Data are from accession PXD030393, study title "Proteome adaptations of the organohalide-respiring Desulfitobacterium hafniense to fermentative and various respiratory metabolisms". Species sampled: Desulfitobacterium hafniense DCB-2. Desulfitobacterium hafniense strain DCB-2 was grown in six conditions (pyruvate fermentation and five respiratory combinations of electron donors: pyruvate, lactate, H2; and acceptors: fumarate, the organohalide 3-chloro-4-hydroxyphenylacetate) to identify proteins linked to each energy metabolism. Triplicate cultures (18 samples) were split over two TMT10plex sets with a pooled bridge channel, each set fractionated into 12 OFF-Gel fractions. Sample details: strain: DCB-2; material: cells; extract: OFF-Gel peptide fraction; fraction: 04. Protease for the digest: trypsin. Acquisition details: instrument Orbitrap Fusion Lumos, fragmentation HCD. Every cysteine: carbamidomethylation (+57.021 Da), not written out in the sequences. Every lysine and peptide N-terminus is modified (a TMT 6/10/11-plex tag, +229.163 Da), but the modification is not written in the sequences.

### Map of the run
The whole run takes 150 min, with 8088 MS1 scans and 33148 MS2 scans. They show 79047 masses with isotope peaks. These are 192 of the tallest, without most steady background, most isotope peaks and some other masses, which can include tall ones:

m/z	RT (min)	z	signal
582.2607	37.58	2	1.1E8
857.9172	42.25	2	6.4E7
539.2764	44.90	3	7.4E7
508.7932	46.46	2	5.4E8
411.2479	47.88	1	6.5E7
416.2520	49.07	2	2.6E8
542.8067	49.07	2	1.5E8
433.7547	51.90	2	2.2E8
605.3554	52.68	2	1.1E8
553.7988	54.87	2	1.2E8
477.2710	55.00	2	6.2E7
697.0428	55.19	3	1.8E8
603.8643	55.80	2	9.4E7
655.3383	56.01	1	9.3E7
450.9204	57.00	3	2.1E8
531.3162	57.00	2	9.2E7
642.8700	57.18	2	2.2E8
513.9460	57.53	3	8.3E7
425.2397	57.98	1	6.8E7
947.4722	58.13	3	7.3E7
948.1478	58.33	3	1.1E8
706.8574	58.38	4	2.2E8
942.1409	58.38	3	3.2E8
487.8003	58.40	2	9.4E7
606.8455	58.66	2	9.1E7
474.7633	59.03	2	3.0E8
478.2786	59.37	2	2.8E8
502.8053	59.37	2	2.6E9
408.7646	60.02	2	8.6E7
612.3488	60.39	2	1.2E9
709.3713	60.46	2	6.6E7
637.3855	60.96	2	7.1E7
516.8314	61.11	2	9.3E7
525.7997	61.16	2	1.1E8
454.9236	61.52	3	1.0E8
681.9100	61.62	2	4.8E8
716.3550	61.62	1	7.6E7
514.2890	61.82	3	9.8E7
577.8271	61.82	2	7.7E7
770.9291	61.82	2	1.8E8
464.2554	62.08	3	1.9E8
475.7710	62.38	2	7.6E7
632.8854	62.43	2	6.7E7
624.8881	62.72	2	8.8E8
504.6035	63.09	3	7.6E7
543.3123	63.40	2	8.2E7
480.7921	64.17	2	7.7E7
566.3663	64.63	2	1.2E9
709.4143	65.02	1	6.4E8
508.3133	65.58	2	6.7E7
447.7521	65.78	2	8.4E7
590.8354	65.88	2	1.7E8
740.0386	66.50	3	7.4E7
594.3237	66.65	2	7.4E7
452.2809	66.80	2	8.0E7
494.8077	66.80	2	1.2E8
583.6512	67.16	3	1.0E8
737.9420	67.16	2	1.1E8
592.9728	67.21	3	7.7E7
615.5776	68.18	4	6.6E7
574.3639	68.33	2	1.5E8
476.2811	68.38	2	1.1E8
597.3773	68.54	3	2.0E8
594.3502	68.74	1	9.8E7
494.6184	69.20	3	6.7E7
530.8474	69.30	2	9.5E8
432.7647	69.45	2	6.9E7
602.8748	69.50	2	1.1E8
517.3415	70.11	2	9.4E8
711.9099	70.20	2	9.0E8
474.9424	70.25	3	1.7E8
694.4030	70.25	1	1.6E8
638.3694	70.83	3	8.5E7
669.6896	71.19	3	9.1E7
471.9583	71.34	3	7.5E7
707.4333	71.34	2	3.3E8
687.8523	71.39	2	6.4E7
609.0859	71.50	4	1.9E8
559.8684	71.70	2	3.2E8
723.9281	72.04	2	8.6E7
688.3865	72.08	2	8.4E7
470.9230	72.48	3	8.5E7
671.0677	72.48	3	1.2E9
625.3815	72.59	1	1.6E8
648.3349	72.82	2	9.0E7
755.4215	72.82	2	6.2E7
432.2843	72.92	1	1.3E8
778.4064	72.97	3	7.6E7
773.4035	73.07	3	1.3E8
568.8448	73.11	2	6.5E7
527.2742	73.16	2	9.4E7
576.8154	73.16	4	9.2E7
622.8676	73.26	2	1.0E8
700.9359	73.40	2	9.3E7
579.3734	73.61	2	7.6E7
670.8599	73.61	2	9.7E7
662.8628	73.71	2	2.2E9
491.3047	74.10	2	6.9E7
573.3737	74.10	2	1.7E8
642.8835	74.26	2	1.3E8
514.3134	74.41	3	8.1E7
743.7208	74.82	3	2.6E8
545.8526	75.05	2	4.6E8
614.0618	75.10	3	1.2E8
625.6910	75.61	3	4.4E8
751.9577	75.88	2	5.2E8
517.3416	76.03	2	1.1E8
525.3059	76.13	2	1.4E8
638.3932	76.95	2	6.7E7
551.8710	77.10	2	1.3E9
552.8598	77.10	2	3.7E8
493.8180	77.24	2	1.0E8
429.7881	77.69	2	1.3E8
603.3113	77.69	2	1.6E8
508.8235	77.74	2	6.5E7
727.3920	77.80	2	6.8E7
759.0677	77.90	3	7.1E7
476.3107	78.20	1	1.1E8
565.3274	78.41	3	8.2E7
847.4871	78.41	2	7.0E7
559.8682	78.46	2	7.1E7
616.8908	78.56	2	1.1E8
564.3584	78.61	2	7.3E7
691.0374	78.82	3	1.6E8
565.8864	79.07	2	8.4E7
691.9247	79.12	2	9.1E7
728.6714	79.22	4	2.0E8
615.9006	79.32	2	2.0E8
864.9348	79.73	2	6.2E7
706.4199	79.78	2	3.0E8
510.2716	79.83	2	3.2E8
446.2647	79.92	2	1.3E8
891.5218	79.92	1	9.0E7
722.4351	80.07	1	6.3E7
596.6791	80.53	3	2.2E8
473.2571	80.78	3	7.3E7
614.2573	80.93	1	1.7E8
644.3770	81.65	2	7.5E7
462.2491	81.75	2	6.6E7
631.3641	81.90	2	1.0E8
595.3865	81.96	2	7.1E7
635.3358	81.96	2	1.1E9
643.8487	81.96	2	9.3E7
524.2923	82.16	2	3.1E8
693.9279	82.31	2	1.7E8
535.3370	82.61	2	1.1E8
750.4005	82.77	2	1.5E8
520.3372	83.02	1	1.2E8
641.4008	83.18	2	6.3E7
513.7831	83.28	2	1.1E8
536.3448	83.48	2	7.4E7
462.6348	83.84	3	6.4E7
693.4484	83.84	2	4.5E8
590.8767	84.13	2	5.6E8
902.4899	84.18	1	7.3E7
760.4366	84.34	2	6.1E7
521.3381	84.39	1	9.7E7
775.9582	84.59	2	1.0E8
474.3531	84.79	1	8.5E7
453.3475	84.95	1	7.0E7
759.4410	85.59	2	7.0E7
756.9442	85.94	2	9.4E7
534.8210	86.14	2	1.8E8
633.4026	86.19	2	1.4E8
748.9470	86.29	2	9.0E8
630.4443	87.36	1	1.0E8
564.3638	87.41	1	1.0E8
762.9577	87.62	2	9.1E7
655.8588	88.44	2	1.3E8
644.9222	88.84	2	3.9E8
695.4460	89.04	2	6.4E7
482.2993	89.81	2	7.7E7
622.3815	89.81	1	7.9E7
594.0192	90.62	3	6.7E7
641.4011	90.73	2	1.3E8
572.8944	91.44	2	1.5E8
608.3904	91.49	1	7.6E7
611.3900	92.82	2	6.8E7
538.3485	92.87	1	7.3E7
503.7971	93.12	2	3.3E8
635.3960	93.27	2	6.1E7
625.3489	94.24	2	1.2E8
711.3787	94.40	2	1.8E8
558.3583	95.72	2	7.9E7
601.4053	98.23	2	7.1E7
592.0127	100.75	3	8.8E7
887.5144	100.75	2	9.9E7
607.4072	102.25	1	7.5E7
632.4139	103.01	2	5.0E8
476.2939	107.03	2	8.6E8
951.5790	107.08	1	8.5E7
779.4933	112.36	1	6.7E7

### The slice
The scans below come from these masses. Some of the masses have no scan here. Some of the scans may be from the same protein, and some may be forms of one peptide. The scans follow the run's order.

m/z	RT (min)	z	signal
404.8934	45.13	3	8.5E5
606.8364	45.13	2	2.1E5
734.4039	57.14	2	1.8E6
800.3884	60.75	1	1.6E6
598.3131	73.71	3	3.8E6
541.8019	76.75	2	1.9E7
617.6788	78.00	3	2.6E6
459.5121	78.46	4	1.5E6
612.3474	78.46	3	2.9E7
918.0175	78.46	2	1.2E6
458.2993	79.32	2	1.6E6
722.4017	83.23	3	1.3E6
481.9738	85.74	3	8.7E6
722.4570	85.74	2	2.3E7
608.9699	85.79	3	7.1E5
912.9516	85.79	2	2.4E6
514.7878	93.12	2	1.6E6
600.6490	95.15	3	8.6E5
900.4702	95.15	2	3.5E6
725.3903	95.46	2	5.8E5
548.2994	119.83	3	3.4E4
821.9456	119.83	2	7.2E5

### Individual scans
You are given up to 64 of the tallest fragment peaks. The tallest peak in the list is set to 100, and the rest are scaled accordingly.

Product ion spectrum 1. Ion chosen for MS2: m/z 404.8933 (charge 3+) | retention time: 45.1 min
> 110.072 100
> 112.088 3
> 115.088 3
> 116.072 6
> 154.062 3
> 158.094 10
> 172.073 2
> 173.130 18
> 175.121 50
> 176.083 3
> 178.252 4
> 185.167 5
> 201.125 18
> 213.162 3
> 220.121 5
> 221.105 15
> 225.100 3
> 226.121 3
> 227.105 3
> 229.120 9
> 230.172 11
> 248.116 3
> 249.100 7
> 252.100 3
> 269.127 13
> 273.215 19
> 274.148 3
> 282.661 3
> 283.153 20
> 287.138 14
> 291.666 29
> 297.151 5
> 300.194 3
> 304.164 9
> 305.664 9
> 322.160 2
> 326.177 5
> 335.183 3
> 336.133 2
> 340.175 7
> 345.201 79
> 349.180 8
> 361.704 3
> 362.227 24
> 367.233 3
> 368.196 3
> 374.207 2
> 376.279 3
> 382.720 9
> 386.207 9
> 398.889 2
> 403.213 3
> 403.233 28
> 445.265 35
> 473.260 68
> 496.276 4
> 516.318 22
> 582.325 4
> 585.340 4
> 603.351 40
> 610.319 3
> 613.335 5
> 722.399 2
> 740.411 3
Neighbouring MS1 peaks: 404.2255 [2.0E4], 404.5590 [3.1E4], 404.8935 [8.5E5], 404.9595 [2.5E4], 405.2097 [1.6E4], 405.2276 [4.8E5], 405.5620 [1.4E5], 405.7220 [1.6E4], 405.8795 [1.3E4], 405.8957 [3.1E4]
Peptide: DQHSIVER
Conf.: confident, 99%
Source protein: DNA polymerase I (polA, B8FU82)
Peak assignments: imm(H) 110.072 | imm(R-NH3) 112.088 | y1-NH3 158.094 | int(SI-CO) 173.130 | y1 175.121 | int(IV-CO) 185.167 | int(SI) 201.125 | int(IV) 213.162 | int(HS) 225.100 | int(VE) 229.120 | whole tag 230.172 | y2-NH3 287.138 | b3-NH3 2+ 297.151 | int(SIV) 300.194 | y2 304.164 | b3 2+ 305.664 | b4-H2O 2+ 340.175 | b1 345.201 | b4 2+ 349.180 | y6-H2O 2+ 361.704 | y3-NH3 386.207 | precursor-H2O 3+ 398.889 | y3 403.233 | a2 445.265 | b2 473.260 | y4 516.318 | a3 582.325 | y5-H2O 585.340 | y5 603.351 | b3 610.319 | y6-H2O 722.399 | y6 740.411

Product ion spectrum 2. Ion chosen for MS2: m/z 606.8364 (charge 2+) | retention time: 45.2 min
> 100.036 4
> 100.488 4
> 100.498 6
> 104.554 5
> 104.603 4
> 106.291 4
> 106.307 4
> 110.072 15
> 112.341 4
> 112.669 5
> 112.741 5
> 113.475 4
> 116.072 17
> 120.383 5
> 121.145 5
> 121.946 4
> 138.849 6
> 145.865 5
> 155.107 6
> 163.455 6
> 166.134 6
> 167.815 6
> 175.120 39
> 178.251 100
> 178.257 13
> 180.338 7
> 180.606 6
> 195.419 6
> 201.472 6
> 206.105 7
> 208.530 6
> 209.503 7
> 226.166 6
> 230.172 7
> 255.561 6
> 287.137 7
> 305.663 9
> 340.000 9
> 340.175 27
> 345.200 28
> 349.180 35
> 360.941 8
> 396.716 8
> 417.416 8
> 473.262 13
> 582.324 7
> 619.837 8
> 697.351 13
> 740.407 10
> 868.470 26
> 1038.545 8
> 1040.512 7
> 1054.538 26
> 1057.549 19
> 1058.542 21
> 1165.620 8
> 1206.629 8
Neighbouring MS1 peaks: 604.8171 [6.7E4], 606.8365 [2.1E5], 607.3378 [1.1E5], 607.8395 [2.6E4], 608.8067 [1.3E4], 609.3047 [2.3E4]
The same neutral mass as scan 1, at another charge and at about the same time. The peaks in common include scan 1's b1, b2, b4 2+, y1 and y6.
Peptide: DQHSIVER
Conf.: fairly confident, 85%
Source protein: DNA polymerase I (polA, B8FU82)
Peak assignments: imm(H) 110.072 | y1 175.120 | whole tag 230.172 | y2-NH3 287.137 | b4-H2O 2+ 340.175 | b1 345.200 | b4 2+ 349.180 | b5-H2O 2+ 396.716 | b2 473.262 | a3 582.324 | b4 697.351 | y6 740.407 | y7 868.470 | b7 1038.545

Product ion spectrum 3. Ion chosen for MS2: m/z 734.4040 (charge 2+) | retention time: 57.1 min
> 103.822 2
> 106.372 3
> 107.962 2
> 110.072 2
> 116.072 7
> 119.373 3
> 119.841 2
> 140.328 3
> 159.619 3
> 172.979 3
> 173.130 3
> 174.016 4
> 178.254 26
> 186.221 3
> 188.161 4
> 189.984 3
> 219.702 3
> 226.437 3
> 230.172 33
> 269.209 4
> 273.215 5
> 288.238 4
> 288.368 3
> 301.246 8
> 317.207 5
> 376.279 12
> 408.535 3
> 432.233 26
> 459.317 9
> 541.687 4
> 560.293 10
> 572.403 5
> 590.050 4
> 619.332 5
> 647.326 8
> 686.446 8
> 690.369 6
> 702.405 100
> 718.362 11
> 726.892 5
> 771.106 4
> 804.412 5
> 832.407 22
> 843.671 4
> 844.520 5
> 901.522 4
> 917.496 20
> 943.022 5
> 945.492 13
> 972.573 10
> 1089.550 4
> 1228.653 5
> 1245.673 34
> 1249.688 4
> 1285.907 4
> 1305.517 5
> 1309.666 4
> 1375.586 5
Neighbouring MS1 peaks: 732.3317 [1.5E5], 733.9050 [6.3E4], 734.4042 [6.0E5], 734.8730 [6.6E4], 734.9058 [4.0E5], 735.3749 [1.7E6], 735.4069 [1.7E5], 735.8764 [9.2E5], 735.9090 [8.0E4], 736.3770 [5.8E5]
Peptide: SDQSANIM(ox)K
Conf.: confident, 99%
Source protein: Uroporphyrinogen decarboxylase (URO-D) domain-containing protein (Dhaf_0721, B8FVZ9)
Peak assignments: whole tag 230.172 | b1 317.207 | y1 376.279 | b2 432.233 | y2-CH4SO 459.317 | b3 560.293 | y3-CH4SO 572.403 | a4 619.332 | b4 647.326 | y4-CH4SO 686.446 | a5 690.369 | precursor-CH4SO 2+ 702.405 | b5 718.362 | a6 804.412 | b6 832.407 | y6-CH4SO 844.520 | a7 917.496 | b7 945.492 | y7-CH4SO 972.573

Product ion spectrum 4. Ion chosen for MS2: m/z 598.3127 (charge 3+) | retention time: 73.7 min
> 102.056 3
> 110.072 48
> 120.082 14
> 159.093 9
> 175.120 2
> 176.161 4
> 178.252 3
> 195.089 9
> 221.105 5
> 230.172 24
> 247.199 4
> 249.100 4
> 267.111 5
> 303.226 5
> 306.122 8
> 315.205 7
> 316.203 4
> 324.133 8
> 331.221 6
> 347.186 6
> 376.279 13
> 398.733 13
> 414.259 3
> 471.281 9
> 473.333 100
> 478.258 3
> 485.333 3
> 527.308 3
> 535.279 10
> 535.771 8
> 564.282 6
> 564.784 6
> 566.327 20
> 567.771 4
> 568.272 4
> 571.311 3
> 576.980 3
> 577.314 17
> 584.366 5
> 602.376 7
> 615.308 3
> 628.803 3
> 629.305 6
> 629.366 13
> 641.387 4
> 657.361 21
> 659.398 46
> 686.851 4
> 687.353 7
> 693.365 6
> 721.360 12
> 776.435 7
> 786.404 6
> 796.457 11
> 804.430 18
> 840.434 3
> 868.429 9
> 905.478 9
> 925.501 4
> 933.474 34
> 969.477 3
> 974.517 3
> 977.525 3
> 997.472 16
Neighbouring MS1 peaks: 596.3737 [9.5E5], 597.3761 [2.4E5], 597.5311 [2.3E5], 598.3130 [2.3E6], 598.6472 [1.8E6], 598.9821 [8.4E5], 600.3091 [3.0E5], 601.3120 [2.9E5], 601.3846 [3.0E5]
Peptide: TM(ox)GWFEHGEPK
Conf.: confident, 99%
Source protein: Uroporphyrinogen decarboxylase (URO-D) domain-containing protein (Dhaf_0721, B8FVZ9)
Peak assignments: imm(E) 102.056 | imm(H) 110.072 | imm(F) 120.082 | imm(W) 159.093 | int(HG) 195.089 | whole tag 230.172 | int(EH-H2O) 249.100 | int(EH) 267.111 | a1 303.226 | int(EHG-H2O) 306.122 | int(EHG) 324.133 | b1 331.221 | y1 376.279 | y5 2+ 398.733 | b2-CH4SO 414.259 | b3-CH4SO 471.281 | y2 473.333 | b2 478.258 | b3 535.279 | b7 2+ 567.771 | b7 2+ 13C 568.272 | precursor-CH4SO 3+ 576.980 | y3-H2O 584.366 | y3 602.376 | y4-H2O 641.387 | b4-CH4SO 657.361 | y4 659.398 | a4 693.365 | b4 721.360 | y5 796.457 | b5-CH4SO 804.430 | a5 840.434 | b5 868.429 | y6 925.501 | b6-CH4SO 933.474 | a6 969.477 | b6 997.472

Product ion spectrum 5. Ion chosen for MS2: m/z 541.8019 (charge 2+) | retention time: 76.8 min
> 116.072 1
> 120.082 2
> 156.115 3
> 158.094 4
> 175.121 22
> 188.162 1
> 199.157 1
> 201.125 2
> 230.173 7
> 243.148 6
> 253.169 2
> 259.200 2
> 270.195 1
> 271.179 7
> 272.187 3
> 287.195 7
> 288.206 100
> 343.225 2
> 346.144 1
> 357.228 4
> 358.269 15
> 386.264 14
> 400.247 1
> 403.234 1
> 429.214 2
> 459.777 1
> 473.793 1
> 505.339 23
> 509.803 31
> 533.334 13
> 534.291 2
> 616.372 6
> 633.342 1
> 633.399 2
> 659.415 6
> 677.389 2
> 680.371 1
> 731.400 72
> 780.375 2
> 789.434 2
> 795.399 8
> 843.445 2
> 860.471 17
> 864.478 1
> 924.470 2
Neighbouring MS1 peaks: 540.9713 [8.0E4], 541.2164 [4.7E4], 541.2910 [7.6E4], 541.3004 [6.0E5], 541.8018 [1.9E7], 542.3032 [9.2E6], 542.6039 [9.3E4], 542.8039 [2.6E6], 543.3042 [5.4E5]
Peptide: GVFM(ox)DIR
Conf.: fairly confident, 90%
Source protein: Uroporphyrinogen decarboxylase (URO-D) domain-containing protein (Dhaf_0721, B8FVZ9)
Peak assignments: imm(F) 120.082 | y1-NH3 158.094 | y1 175.121 | whole tag 230.173 | a1 259.200 | y2-H2O 270.195 | y2-NH3 271.179 | b1 287.195 | y2 288.206 | a2 358.269 | b2 386.264 | y3 403.234 | a3 505.339 | precursor-CH4SO 2+ 509.803 | b3 533.334 | b4-CH4SO 616.372 | y5-CH4SO 633.342 | b4 680.371 | b5-CH4SO 731.400 | b5 795.399

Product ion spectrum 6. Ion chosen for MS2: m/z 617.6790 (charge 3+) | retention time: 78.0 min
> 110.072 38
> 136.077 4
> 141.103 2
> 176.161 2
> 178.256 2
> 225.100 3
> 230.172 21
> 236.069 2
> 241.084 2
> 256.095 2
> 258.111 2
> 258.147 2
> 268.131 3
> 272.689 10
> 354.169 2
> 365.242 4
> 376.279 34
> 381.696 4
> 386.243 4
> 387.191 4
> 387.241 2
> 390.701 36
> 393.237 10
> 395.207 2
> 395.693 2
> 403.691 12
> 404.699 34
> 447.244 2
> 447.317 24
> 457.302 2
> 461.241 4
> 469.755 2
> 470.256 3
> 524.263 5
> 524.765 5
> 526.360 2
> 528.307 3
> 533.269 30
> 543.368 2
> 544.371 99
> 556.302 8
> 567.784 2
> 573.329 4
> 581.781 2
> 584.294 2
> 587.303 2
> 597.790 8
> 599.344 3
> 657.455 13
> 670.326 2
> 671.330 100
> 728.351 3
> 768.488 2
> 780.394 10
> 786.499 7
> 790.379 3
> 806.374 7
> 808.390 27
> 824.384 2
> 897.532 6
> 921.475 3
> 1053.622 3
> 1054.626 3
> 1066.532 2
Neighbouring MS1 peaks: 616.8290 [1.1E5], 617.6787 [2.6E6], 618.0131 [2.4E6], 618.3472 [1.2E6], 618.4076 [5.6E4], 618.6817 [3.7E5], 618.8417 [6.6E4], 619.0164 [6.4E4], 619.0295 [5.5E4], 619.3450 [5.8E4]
Peptide: no confident match

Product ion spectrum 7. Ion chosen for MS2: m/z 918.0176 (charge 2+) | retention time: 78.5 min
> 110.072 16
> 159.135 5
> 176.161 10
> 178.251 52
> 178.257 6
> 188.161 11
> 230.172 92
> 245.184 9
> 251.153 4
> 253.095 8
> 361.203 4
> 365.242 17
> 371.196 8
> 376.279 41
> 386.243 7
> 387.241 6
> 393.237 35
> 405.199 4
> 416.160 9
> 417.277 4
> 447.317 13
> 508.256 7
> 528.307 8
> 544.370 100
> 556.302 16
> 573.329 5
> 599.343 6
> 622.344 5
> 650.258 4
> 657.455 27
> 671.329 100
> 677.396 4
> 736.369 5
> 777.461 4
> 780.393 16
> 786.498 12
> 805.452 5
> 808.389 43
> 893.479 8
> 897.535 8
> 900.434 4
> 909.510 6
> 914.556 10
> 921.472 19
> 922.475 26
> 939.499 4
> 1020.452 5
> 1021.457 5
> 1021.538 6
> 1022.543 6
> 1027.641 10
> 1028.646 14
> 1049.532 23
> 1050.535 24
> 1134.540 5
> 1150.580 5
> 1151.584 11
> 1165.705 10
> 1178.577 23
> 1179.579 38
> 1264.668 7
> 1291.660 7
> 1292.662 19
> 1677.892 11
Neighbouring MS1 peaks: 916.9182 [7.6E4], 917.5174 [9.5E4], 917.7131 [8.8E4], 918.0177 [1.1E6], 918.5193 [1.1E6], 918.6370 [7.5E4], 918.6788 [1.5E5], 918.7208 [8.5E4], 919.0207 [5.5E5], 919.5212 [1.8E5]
Peptide: YYDHLQELPAK
Conf.: confident, 99%
Source protein: Uroporphyrinogen decarboxylase (URO-D) domain-containing protein (Dhaf_0721, B8FVZ9)
Peak assignments: imm(H) 110.072 | whole tag 230.172 | int(HL) 251.153 | int(DH) 253.095 | a1 365.242 | int(LQE) 371.196 | y1 376.279 | b1 393.237 | int(YDH) 416.160 | y2 447.317 | int(HLQE) 508.256 | a2 528.307 | y3 544.370 | b2 556.302 | y4 657.455 | b3 671.329 | a4 780.393 | y5 786.498 | b4 808.389 | a5 893.479 | y6-NH3 897.535 | precursor-NH3 2+ 909.510 | y6 914.556 | b5 921.472 | a6 1021.538 | a6 13C 1022.543 | y7 1027.641 | b6 1049.532 | b6 13C 1050.535 | a7 1150.580 | b7 1178.577 | b8 1291.660

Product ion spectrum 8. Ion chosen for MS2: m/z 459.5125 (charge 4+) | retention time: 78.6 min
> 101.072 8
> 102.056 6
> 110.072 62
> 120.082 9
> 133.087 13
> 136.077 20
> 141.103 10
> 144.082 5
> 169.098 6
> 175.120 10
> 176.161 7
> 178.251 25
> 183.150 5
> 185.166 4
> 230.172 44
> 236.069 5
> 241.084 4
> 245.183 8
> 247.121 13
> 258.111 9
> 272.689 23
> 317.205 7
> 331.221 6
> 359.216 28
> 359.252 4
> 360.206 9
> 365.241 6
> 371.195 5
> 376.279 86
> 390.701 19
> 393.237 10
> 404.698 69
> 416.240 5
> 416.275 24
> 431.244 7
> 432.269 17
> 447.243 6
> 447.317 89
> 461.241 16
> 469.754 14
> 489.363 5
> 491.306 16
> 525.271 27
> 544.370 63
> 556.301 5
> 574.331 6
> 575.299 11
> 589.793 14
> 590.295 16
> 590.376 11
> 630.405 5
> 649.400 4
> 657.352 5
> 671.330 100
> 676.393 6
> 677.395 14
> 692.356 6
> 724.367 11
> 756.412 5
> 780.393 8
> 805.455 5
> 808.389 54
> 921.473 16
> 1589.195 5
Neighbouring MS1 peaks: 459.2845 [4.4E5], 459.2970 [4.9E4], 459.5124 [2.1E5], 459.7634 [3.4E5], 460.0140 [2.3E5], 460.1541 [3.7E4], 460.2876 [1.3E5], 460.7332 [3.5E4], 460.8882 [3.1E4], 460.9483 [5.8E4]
The same neutral mass as scan 7, at another charge and at about the same time. Shared peaks include scan 7's b1, b2, b3, b4, b5, y1, y2 and y3.
Peptide: YYDHLQELPAK
Conf.: confident, 99%
Source protein: Uroporphyrinogen decarboxylase (URO-D) domain-containing protein (Dhaf_0721, B8FVZ9)
Peak assignments: imm(Q) 101.072 | imm(E) 102.056 | imm(H) 110.072 | imm(Y) 136.077 | int(PA-CO) 141.103 | int(PA) 169.098 | whole tag 230.172 | int(QE) 258.111 | y3 2+ 272.689 | y1-NH3 359.252 | a1 365.241 | int(LQE) 371.195 | y1 376.279 | b1 393.237 | b4 2+ 404.698 | y2 447.317 | b5 2+ 461.241 | b6 2+ 525.271 | y3 544.370 | b2 556.301 | b7 2+ 589.793 | b7 2+ 13C 590.295 | b3 671.330 | a4 780.393 | b4 808.389 | b5 921.473

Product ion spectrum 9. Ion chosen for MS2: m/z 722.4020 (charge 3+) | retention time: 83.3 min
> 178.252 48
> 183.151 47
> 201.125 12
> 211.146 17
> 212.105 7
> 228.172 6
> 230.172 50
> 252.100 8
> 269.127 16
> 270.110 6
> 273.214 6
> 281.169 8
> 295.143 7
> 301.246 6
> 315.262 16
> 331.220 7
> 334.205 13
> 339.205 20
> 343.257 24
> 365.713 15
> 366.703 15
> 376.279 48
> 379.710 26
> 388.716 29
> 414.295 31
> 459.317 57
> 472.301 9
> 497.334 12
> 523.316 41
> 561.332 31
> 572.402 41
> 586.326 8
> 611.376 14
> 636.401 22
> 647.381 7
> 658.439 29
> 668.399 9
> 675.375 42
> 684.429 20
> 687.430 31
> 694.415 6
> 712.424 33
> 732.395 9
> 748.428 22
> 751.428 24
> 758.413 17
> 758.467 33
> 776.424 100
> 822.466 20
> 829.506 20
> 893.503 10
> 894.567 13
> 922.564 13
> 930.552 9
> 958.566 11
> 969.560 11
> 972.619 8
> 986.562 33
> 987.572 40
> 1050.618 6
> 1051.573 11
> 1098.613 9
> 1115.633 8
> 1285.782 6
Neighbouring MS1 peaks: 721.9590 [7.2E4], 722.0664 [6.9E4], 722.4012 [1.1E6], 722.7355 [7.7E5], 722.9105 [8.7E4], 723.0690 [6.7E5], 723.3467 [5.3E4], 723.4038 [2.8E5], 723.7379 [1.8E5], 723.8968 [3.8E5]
Peptide: IAM(ox)NTPIQGTAADIM(ox)K
Conf.: confident, 99%
Source protein: DNA polymerase I (polA, B8FU82)
Peak assignments: whole tag 230.172 | a1 315.262 | int(PIQ) 339.205 | b1 343.257 | y1 376.279 | b2 414.295 | y2-CH4SO 459.317 | b3-CH4SO 497.334 | y2 523.316 | b3 561.332 | y3-CH4SO 572.402 | b4-CH4SO 611.376 | y3 636.401 | a4 647.381 | b4 675.375 | y4-CH4SO 687.430 | b5-CH4SO 712.424 | a5 748.428 | y4 751.428 | b5-H2O 758.413 | y5-CH4SO 758.467 | b5 776.424 | y5 822.466 | y6-CH4SO 829.506 | y6 893.503 | b7-CH4SO 922.564 | y7-CH4SO 930.552 | a7 958.566 | b7 986.562 | y8-CH4SO 987.572 | b8-CH4SO 1050.618 | y8 1051.573 | y9-CH4SO 1115.633

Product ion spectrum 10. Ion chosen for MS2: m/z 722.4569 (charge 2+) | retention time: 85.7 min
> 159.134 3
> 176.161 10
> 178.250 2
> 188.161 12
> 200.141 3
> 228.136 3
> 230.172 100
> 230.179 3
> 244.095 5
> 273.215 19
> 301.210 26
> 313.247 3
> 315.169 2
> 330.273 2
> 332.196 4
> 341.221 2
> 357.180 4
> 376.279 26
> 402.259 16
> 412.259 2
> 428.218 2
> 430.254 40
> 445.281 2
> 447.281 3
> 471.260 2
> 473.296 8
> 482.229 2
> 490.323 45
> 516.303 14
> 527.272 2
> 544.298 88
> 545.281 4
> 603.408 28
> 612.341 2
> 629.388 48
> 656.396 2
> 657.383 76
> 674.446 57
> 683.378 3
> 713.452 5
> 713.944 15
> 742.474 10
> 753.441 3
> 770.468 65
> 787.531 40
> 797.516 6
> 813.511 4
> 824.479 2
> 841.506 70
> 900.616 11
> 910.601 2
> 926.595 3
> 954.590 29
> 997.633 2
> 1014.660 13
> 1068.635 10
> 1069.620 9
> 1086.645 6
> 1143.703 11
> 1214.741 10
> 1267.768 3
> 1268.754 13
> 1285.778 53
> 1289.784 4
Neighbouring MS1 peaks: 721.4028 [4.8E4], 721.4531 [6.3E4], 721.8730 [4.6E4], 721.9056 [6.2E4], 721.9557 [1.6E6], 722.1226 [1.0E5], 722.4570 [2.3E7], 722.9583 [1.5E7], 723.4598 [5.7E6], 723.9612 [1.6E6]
Peptide: AENIIAINK
Conf.: confident, 99%
Source protein: Uroporphyrinogen decarboxylase (URO-D) domain-containing protein (Dhaf_0721, B8FVZ9)
Peak assignments: int(NI-CO) 200.141 | int(NI) 228.136 | whole tag 230.172 | int(EN) 244.095 | a1 273.215 | b1 301.210 | int(NII) 341.221 | int(ENI) 357.180 | y1 376.279 | a2 402.259 | int(NIIA) 412.259 | b2 430.254 | y2-NH3 473.296 | y2 490.323 | a3 516.303 | b3-NH3 527.272 | b3 544.298 | y3 603.408 | a4 629.388 | b4 657.383 | y4 674.446 | precursor-H2O 2+ 713.452 | precursor-NH3 2+ 713.944 | a5 742.474 | b5-NH3 753.441 | b5 770.468 | y5 787.531 | a6 813.511 | b6-NH3 824.479 | b6 841.506 | y6 900.616 | a7 926.595 | b7 954.590 | y7-NH3 997.633 | y7 1014.660 | b8 1068.635 | y8 1143.703

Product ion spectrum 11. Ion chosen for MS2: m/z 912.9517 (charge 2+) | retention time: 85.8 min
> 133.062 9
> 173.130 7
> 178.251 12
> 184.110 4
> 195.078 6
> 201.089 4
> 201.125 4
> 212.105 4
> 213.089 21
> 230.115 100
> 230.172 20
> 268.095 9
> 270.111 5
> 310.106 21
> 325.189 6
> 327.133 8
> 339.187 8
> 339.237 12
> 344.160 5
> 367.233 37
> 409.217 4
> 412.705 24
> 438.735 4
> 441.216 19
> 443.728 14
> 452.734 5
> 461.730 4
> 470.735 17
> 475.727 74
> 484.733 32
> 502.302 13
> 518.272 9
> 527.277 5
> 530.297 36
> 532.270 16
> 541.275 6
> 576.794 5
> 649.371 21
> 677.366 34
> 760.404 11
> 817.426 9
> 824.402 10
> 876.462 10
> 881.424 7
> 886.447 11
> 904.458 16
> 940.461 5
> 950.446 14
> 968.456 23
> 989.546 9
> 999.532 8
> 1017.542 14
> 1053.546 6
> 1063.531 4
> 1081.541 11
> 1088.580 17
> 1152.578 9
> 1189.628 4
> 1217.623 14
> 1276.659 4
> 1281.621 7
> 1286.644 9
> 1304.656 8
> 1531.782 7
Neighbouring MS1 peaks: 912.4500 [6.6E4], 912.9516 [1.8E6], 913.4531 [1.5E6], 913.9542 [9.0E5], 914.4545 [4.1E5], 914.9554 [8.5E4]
Peptide: HYFM(ox)GSLAESLNPN
Conf.: confident, 99%
Source protein: Uncharacterized protein (Dhaf_3280, B8G2E8)
Peak assignments: y1 133.062 | int(SL-CO) 173.130 | int(AE) 201.089 | int(SL) 201.125 | y2-H2O 212.105 | y2-NH3 213.089 | y2 230.115 | whole tag 230.172 | int(LNP) 325.189 | y3-NH3 327.133 | a1 339.237 | y3 344.160 | b1 367.233 | a2 502.302 | b2 530.297 | b7-H2O 2+ 532.270 | b7 2+ 541.275 | b8 2+ 576.794 | a3 649.371 | b3 677.366 | b4-CH4SO 760.404 | b5-CH4SO 817.426 | b4 824.402 | b5 881.424 | b6-CH4SO 904.458 | a6 940.461 | b6-H2O 950.446 | b6 968.456 | b7-CH4SO 1017.542 | a7 1053.546 | b7-H2O 1063.531 | b7 1081.541 | b8-CH4SO 1088.580 | b8 1152.578 | b9-CH4SO 1217.623 | b9 1281.621 | b10-CH4SO 1304.656 | b12-CH4SO 1531.782

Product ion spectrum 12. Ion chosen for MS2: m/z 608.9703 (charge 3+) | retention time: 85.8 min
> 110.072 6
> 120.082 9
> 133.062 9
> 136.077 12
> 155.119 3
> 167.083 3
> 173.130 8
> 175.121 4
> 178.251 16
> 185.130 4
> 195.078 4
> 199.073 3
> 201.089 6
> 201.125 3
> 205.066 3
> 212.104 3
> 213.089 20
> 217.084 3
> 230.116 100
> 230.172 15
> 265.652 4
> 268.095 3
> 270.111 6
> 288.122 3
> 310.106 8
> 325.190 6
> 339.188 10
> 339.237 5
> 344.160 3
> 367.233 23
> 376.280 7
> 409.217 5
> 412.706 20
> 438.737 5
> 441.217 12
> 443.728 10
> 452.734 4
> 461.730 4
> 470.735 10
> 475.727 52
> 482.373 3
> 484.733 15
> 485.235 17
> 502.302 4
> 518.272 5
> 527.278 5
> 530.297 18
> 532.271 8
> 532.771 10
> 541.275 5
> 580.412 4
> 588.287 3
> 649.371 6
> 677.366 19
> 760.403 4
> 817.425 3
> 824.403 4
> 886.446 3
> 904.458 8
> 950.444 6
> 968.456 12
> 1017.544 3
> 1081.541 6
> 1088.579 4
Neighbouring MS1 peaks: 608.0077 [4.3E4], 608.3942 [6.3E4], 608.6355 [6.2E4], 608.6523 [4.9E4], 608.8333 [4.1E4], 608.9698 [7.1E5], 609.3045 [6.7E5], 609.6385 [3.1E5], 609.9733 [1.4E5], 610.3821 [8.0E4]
The same neutral mass as scan 11, at another charge and at about the same time. Recurring here: scan 11's b3, b4, b6, b7, b7 2+, y1, y2 and y3.
Peptide: HYFM(ox)GSLAESLNPN
Conf.: confident, 99%
Source protein: Uncharacterized protein (Dhaf_3280, B8G2E8)
Peak assignments: imm(H) 110.072 | imm(F) 120.082 | y1 133.062 | imm(Y) 136.077 | int(SL-CO) 173.130 | int(LA) 185.130 | int(ES-H2O) 199.073 | int(AE) 201.089 | int(SL) 201.125 | int(M(ox)G) 205.066 | y2-H2O 212.104 | y2-NH3 213.089 | int(ES) 217.084 | y2 230.116 | whole tag 230.172 | b2 2+ 265.652 | int(AES-H2O) 270.111 | int(AES) 288.122 | int(LNP) 325.190 | b3 2+ 339.188 | a1 339.237 | y3 344.160 | b1 367.233 | b4 2+ 412.706 | b5 2+ 441.217 | b6-H2O 2+ 475.727 | b6 2+ 484.733 | b6 2+ 13C 485.235 | a2 502.302 | b2 530.297 | b7-H2O 2+ 532.271 | b7-H2O 2+ 13C 532.771 | b7 2+ 541.275 | a3 649.371 | b3 677.366 | b4-CH4SO 760.403 | b5-CH4SO 817.425 | b4 824.403 | b6-CH4SO 904.458 | b6-H2O 950.444 | b6 968.456 | b7-CH4SO 1017.544 | b7 1081.541 | b8-CH4SO 1088.579

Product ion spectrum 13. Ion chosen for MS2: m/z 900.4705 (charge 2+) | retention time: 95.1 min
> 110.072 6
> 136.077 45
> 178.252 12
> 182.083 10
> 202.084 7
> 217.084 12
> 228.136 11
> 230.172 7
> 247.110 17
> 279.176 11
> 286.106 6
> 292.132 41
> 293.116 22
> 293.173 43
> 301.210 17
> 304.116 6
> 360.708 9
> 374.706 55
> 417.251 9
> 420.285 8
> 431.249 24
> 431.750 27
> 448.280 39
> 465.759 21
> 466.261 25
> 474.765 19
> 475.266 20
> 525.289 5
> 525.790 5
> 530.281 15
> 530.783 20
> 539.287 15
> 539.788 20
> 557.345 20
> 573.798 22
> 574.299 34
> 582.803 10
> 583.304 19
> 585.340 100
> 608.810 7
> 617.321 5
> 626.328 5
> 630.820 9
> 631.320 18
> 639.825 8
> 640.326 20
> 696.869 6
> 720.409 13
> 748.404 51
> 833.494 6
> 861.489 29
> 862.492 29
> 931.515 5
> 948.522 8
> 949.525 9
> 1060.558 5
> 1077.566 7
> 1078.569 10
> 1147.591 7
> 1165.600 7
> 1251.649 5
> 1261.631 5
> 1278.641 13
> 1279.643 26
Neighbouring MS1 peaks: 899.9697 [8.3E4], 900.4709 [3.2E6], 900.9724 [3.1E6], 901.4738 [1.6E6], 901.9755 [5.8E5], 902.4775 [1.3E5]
Peptide: AFHYLSESNIVQY
Conf.: confident, 99%
Source protein: Uroporphyrinogen decarboxylase (URO-D) domain-containing protein (Dhaf_0721, B8FVZ9)
Peak assignments: imm(H) 110.072 | imm(Y) 136.077 | y1 182.083 | int(SN) 202.084 | int(SE) 217.084 | int(NI) 228.136 | whole tag 230.172 | int(SES-H2O) 286.106 | y2-H2O 292.132 | y2-NH3 293.116 | b1 301.210 | int(SES) 304.116 | a2 420.285 | b2 448.280 | b6-H2O 2+ 465.759 | b6-H2O 2+ 13C 466.261 | b6 2+ 474.765 | b6 2+ 13C 475.266 | b7-H2O 2+ 530.281 | b7 2+ 539.287 | a3 557.345 | b8-H2O 2+ 573.798 | b8 2+ 582.803 | b3 585.340 | b9-H2O 2+ 630.820 | b9 2+ 639.825 | a4 720.409 | b4 748.404 | a5 833.494 | b5 861.489 | b5 13C 862.492 | b6 948.522 | b6 13C 949.525 | b7 1077.566 | b7 13C 1078.569 | b9 1278.641

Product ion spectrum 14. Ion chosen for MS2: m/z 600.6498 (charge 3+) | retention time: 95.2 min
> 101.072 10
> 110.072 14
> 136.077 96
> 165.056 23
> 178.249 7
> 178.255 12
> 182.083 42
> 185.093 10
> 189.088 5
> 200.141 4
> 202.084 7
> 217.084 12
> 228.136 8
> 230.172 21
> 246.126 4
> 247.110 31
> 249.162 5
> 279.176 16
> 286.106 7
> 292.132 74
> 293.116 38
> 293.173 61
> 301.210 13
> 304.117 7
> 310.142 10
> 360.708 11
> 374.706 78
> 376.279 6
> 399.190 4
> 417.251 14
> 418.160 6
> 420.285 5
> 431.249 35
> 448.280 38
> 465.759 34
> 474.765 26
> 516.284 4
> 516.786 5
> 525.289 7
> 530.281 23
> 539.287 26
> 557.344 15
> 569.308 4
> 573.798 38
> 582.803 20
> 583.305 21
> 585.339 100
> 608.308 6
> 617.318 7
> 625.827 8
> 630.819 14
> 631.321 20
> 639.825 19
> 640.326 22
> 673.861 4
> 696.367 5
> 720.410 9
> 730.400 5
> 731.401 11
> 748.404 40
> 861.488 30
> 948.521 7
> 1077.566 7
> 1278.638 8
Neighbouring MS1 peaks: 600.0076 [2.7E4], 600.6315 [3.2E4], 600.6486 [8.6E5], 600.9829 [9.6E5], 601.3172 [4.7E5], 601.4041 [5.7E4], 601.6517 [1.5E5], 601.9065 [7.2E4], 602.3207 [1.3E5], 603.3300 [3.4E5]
The same neutral mass as scan 13, in a different charge state and at about the same time. Recurring here: scan 13's b6, b6 2+, b7, b7 2+, b8 2+, b9, b9 2+ and y1.
Peptide: AFHYLSESNIVQY
Conf.: confident, 99%
Source protein: Uroporphyrinogen decarboxylase (URO-D) domain-containing protein (Dhaf_0721, B8FVZ9)
Peak assignments: imm(Q) 101.072 | imm(H) 110.072 | imm(Y) 136.077 | y1 182.083 | int(SE-CO) 189.088 | int(NI-CO) 200.141 | int(SN) 202.084 | int(SE) 217.084 | int(NI) 228.136 | whole tag 230.172 | int(SES-H2O) 286.106 | y2-H2O 292.132 | y2-NH3 293.116 | b3 2+ 293.173 | b1 301.210 | int(SES) 304.117 | y2 310.142 | b4 2+ 374.706 | int(SESN) 418.160 | a2 420.285 | b5 2+ 431.249 | b2 448.280 | b6-H2O 2+ 465.759 | b6 2+ 474.765 | b7-H2O 2+ 530.281 | b7 2+ 539.287 | a3 557.344 | b8-H2O 2+ 573.798 | b8 2+ 582.803 | b8 2+ 13C 583.305 | b3 585.339 | b9-H2O 2+ 630.819 | b9-H2O 2+ 13C 631.321 | b9 2+ 639.825 | b9 2+ 13C 640.326 | b10 2+ 696.367 | a4 720.410 | b4-H2O 730.400 | b4 748.404 | b5 861.488 | b6 948.521 | b7 1077.566 | b9 1278.638

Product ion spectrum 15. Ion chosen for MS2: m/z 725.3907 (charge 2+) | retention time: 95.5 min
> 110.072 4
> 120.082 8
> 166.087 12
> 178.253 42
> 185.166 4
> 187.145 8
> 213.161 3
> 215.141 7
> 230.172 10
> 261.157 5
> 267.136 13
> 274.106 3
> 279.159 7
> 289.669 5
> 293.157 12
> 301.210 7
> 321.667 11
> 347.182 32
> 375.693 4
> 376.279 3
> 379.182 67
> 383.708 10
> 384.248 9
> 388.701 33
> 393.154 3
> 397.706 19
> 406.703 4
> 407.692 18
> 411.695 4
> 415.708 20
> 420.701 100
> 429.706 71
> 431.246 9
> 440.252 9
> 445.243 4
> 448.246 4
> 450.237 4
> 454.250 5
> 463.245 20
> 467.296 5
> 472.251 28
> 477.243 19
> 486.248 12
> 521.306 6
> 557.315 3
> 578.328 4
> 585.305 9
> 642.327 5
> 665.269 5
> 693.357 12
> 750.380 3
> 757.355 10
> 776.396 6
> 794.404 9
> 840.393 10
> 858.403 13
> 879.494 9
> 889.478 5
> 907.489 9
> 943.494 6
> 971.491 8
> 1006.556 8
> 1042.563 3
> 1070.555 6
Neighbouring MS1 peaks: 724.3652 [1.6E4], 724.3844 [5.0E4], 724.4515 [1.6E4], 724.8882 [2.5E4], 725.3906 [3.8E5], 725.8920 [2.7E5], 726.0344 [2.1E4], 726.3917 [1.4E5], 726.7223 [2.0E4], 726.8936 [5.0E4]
Peptide: AM(ox)HGDTIVLTF
Conf.: confident, 99%
Source protein: BIG2 domain-containing protein (DSY0726, Q24ZM7)
Peak assignments: imm(H) 110.072 | imm(F) 120.082 | y1 166.087 | int(IV-CO) 185.166 | int(TI-CO) 187.145 | int(IV) 213.161 | int(TI) 215.141 | whole tag 230.172 | y2 267.136 | int(GDT) 274.106 | b1 301.210 | b5 2+ 379.182 | b2-CH4SO 384.248 | b6-H2O 2+ 420.701 | b6 2+ 429.706 | b2 448.246 | b7-H2O 2+ 477.243 | b7 2+ 486.248 | b3-CH4SO 521.306 | a3 557.315 | b4-CH4SO 578.328 | b3 585.305 | b4 642.327 | b5-CH4SO 693.357 | b5 757.355 | b6-CH4SO 794.404 | b6-H2O 840.393 | b6 858.403 | b7-CH4SO 907.489 | a7 943.494 | b7 971.491 | b8-CH4SO 1006.556 | a8 1042.563 | b8 1070.555

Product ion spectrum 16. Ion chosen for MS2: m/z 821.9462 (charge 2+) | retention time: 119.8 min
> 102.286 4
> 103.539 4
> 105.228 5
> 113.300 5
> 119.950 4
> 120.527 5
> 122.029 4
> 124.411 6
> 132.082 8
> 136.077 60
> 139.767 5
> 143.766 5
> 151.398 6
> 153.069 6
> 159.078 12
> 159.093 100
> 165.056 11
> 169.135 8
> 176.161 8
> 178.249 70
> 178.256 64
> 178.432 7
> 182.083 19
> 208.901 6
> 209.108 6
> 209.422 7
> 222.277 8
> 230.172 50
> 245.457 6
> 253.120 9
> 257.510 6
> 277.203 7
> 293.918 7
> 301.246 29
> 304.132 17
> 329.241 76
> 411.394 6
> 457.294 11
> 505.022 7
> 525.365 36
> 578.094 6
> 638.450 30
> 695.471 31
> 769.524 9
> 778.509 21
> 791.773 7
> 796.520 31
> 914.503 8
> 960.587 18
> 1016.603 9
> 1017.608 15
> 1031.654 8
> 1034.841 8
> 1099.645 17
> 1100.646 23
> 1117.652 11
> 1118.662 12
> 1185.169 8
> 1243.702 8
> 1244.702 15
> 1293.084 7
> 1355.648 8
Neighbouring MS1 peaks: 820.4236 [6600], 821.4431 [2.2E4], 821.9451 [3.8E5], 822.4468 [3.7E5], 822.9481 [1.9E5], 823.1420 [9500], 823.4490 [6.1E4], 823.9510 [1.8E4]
Peptide: VPVLGTYGTWSAY
Conf.: confident, 99%
Source protein: Uroporphyrinogen decarboxylase (URO-D) domain-containing protein (Dhaf_0721, B8FVZ9)
Peak assignments: imm(Y) 136.077 | int(GT) 159.078 | imm(W) 159.093 | y1 182.083 | whole tag 230.172 | y2 253.120 | a1 301.246 | b1 329.241 | b3 525.365 | b4 638.450 | b5 695.471 | b6-H2O 778.509 | b6 796.520 | b8 1016.603 | b9-H2O 1099.645 | b9-H2O 13C 1100.646 | b9 1117.652 | b9 13C 1118.662

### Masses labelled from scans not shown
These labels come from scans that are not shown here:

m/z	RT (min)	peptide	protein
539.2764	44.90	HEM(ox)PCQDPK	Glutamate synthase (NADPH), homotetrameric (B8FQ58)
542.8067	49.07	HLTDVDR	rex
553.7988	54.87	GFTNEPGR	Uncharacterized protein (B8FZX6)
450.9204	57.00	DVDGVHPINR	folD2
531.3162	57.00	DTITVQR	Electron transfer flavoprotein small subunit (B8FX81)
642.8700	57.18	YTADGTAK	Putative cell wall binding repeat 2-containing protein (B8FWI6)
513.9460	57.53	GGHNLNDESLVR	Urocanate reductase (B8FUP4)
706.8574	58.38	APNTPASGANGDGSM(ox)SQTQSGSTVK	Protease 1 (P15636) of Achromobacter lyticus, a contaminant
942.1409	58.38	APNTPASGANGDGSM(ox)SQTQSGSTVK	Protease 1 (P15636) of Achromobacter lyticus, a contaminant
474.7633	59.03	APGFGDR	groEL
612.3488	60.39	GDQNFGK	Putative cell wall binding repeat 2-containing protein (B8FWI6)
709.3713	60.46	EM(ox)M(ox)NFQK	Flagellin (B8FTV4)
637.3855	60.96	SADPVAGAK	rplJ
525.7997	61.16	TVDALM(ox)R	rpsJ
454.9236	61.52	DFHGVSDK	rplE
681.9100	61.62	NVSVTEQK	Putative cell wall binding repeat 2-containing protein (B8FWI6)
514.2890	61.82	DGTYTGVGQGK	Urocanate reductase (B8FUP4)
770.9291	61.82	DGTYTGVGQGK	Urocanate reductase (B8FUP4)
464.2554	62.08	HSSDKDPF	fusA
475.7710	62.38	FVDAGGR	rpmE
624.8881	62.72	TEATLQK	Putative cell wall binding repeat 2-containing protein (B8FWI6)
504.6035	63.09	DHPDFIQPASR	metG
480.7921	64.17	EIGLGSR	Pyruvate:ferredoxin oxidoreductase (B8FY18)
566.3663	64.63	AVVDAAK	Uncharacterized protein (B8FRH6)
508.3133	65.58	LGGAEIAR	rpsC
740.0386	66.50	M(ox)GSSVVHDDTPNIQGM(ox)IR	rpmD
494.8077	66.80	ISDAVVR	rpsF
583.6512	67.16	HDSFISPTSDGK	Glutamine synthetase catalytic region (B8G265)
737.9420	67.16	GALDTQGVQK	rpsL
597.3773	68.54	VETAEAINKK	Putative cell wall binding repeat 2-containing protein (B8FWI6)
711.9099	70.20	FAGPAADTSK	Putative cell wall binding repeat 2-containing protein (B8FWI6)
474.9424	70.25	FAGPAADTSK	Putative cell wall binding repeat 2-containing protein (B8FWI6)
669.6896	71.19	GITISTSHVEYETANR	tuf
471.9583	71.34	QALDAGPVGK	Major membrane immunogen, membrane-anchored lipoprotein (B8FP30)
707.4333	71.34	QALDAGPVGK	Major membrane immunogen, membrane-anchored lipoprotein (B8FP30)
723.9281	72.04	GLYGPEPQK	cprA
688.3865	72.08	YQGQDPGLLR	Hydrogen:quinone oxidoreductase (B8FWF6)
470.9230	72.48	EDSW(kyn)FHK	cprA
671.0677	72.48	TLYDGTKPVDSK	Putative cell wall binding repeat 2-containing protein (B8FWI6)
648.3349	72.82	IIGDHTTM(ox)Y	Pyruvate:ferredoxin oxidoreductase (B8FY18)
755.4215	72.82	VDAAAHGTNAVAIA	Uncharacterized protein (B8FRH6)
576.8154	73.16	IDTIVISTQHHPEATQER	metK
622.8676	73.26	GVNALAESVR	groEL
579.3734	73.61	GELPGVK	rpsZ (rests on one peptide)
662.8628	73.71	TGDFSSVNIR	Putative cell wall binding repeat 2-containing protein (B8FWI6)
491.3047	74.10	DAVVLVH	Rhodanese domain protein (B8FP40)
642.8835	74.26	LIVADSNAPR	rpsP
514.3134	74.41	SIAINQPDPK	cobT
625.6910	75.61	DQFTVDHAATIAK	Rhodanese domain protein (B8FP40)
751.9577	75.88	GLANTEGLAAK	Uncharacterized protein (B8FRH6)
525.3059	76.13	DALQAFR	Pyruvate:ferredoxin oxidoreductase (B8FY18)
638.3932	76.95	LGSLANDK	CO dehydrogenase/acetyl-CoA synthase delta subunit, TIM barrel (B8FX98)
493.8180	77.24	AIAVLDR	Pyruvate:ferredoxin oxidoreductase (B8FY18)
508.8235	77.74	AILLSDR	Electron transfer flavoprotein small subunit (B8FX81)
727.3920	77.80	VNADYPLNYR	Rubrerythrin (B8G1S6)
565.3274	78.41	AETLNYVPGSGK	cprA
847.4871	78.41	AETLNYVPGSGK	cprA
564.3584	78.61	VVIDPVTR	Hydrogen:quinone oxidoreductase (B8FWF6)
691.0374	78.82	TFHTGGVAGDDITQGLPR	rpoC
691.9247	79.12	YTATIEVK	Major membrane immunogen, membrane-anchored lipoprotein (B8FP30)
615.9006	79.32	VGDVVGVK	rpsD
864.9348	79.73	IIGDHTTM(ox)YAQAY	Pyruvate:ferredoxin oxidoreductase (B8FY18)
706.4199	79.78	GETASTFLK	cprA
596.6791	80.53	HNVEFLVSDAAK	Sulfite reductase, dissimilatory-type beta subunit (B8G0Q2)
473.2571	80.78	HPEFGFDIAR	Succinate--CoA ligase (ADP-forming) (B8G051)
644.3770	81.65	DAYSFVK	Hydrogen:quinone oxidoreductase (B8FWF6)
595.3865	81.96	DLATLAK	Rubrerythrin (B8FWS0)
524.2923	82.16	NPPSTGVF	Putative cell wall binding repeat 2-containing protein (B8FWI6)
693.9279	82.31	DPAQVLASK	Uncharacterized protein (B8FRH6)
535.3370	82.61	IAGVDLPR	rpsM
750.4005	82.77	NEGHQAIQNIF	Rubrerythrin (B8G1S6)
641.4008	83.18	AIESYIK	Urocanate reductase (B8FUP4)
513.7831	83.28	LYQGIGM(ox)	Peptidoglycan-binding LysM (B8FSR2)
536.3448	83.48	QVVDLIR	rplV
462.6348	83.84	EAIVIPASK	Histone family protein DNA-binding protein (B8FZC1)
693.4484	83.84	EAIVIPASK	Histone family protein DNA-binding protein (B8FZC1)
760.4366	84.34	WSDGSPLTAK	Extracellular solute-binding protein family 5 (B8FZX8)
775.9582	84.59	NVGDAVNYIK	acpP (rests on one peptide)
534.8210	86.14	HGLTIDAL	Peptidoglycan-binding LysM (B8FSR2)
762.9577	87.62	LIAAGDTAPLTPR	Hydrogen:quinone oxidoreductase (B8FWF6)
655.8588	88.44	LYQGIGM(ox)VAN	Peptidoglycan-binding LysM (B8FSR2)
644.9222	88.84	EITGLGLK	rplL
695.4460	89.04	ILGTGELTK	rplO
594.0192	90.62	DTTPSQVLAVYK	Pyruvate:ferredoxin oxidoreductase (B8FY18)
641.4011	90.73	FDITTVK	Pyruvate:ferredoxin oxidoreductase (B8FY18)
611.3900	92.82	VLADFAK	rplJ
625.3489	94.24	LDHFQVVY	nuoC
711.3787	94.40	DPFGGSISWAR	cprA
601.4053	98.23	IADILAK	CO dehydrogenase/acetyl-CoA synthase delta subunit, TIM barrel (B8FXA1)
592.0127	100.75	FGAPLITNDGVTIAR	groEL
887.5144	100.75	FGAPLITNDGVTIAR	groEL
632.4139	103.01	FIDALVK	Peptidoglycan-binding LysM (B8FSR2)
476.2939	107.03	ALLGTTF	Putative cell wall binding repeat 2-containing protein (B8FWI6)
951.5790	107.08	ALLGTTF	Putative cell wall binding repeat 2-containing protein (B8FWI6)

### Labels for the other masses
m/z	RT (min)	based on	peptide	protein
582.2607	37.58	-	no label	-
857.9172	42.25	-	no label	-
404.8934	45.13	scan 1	DQHSIVER	polA
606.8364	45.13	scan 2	DQHSIVER	polA
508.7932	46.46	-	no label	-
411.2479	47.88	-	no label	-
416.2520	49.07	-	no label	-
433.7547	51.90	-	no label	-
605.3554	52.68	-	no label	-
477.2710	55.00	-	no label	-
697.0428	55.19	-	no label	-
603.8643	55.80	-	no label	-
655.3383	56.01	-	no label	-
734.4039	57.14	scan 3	SDQSANIM(ox)K	Uroporphyrinogen decarboxylase (URO-D) domain-containing protein (B8FVZ9)
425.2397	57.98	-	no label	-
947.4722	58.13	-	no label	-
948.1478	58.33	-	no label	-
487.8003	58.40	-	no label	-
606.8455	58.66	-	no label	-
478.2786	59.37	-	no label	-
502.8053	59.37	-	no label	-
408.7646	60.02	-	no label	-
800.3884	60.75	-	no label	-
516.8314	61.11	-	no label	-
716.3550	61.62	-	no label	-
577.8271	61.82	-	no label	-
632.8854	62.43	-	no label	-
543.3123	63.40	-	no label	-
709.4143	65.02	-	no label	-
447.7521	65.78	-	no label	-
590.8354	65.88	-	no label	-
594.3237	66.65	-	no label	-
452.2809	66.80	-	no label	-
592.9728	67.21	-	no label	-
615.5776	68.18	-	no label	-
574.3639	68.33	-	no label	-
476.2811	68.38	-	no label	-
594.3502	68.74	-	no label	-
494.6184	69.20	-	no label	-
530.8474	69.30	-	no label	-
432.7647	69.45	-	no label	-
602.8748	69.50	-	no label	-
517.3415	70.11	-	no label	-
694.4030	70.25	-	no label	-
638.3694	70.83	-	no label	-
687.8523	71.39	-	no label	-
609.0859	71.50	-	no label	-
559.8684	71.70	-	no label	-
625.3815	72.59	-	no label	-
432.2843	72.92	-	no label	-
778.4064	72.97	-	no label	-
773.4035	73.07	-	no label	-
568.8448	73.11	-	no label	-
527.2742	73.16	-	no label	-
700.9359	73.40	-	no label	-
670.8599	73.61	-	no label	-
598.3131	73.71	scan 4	TM(ox)GWFEHGEPK	Uroporphyrinogen decarboxylase (URO-D) domain-containing protein (B8FVZ9)
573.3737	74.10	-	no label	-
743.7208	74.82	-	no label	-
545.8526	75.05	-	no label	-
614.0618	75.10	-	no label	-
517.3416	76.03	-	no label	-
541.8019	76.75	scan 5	GVFM(ox)DIR	Uroporphyrinogen decarboxylase (URO-D) domain-containing protein (B8FVZ9)
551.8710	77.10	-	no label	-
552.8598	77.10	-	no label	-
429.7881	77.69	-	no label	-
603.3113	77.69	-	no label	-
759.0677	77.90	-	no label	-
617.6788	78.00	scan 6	no label	-
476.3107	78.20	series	probably a PEG-type polymer or detergent, one of a series with steps of C2H4O	-
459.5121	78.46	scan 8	YYDHLQELPAK	Uroporphyrinogen decarboxylase (URO-D) domain-containing protein (B8FVZ9)
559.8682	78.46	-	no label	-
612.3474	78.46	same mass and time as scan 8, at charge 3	YYDHLQELPAK	Uroporphyrinogen decarboxylase (URO-D) domain-containing protein (B8FVZ9)
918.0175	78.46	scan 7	YYDHLQELPAK	Uroporphyrinogen decarboxylase (URO-D) domain-containing protein (B8FVZ9)
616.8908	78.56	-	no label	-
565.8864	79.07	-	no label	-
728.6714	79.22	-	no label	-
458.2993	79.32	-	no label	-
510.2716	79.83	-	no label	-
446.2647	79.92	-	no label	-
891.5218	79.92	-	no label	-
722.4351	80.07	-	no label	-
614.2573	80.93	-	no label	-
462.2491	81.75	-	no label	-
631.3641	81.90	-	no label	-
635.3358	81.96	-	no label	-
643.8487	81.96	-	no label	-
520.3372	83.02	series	probably a PEG-type polymer or detergent, one of a series with steps of C2H4O	-
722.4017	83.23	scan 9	IAM(ox)NTPIQGTAADIM(ox)K	polA
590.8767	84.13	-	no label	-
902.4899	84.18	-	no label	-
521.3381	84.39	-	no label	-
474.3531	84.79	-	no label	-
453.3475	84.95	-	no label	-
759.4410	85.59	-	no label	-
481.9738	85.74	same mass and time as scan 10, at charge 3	AENIIAINK	Uroporphyrinogen decarboxylase (URO-D) domain-containing protein (B8FVZ9)
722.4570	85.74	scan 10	AENIIAINK	Uroporphyrinogen decarboxylase (URO-D) domain-containing protein (B8FVZ9)
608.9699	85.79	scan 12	HYFM(ox)GSLAESLNPN	Uncharacterized protein (B8G2E8)
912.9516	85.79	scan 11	HYFM(ox)GSLAESLNPN	Uncharacterized protein (B8G2E8)
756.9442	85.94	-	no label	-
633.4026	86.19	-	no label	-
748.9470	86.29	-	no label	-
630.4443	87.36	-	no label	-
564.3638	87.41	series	probably a PEG-type polymer or detergent, one of a series with steps of C2H4O	-
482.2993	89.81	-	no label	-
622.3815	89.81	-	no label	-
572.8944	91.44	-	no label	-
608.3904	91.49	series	probably a PEG-type polymer or detergent, one of a series with steps of C2H4O	-
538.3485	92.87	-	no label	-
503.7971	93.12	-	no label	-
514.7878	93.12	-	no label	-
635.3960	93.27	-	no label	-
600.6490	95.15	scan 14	AFHYLSESNIVQY	Uroporphyrinogen decarboxylase (URO-D) domain-containing protein (B8FVZ9)
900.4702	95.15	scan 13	AFHYLSESNIVQY	Uroporphyrinogen decarboxylase (URO-D) domain-containing protein (B8FVZ9)
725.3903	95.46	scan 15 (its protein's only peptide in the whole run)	AM(ox)HGDTIVLTF	BIG2 domain-containing protein (Q24ZM7) (rests on one peptide)
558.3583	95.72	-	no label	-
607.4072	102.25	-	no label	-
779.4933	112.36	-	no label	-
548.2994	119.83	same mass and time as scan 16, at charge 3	VPVLGTYGTWSAY	Uroporphyrinogen decarboxylase (URO-D) domain-containing protein (B8FVZ9)
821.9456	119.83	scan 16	VPVLGTYGTWSAY	Uroporphyrinogen decarboxylase (URO-D) domain-containing protein (B8FVZ9)

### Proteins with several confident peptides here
- Scans 1, 2 and 9: 2 peptides of DNA polymerase I (polA, B8FU82). These scans cover residues 562-569 and 784-799 of its 873 residues.
- Scans 3, 4, 5, 7, 8, 10, 13, 14 and 16: 7 peptides of Uroporphyrinogen decarboxylase (URO-D) domain-containing protein (Dhaf_0721, B8FVZ9). These scans cover residues 27-39, 89-110, 199-205, 290-300, 302-312 and 374-382 of its 391 residues.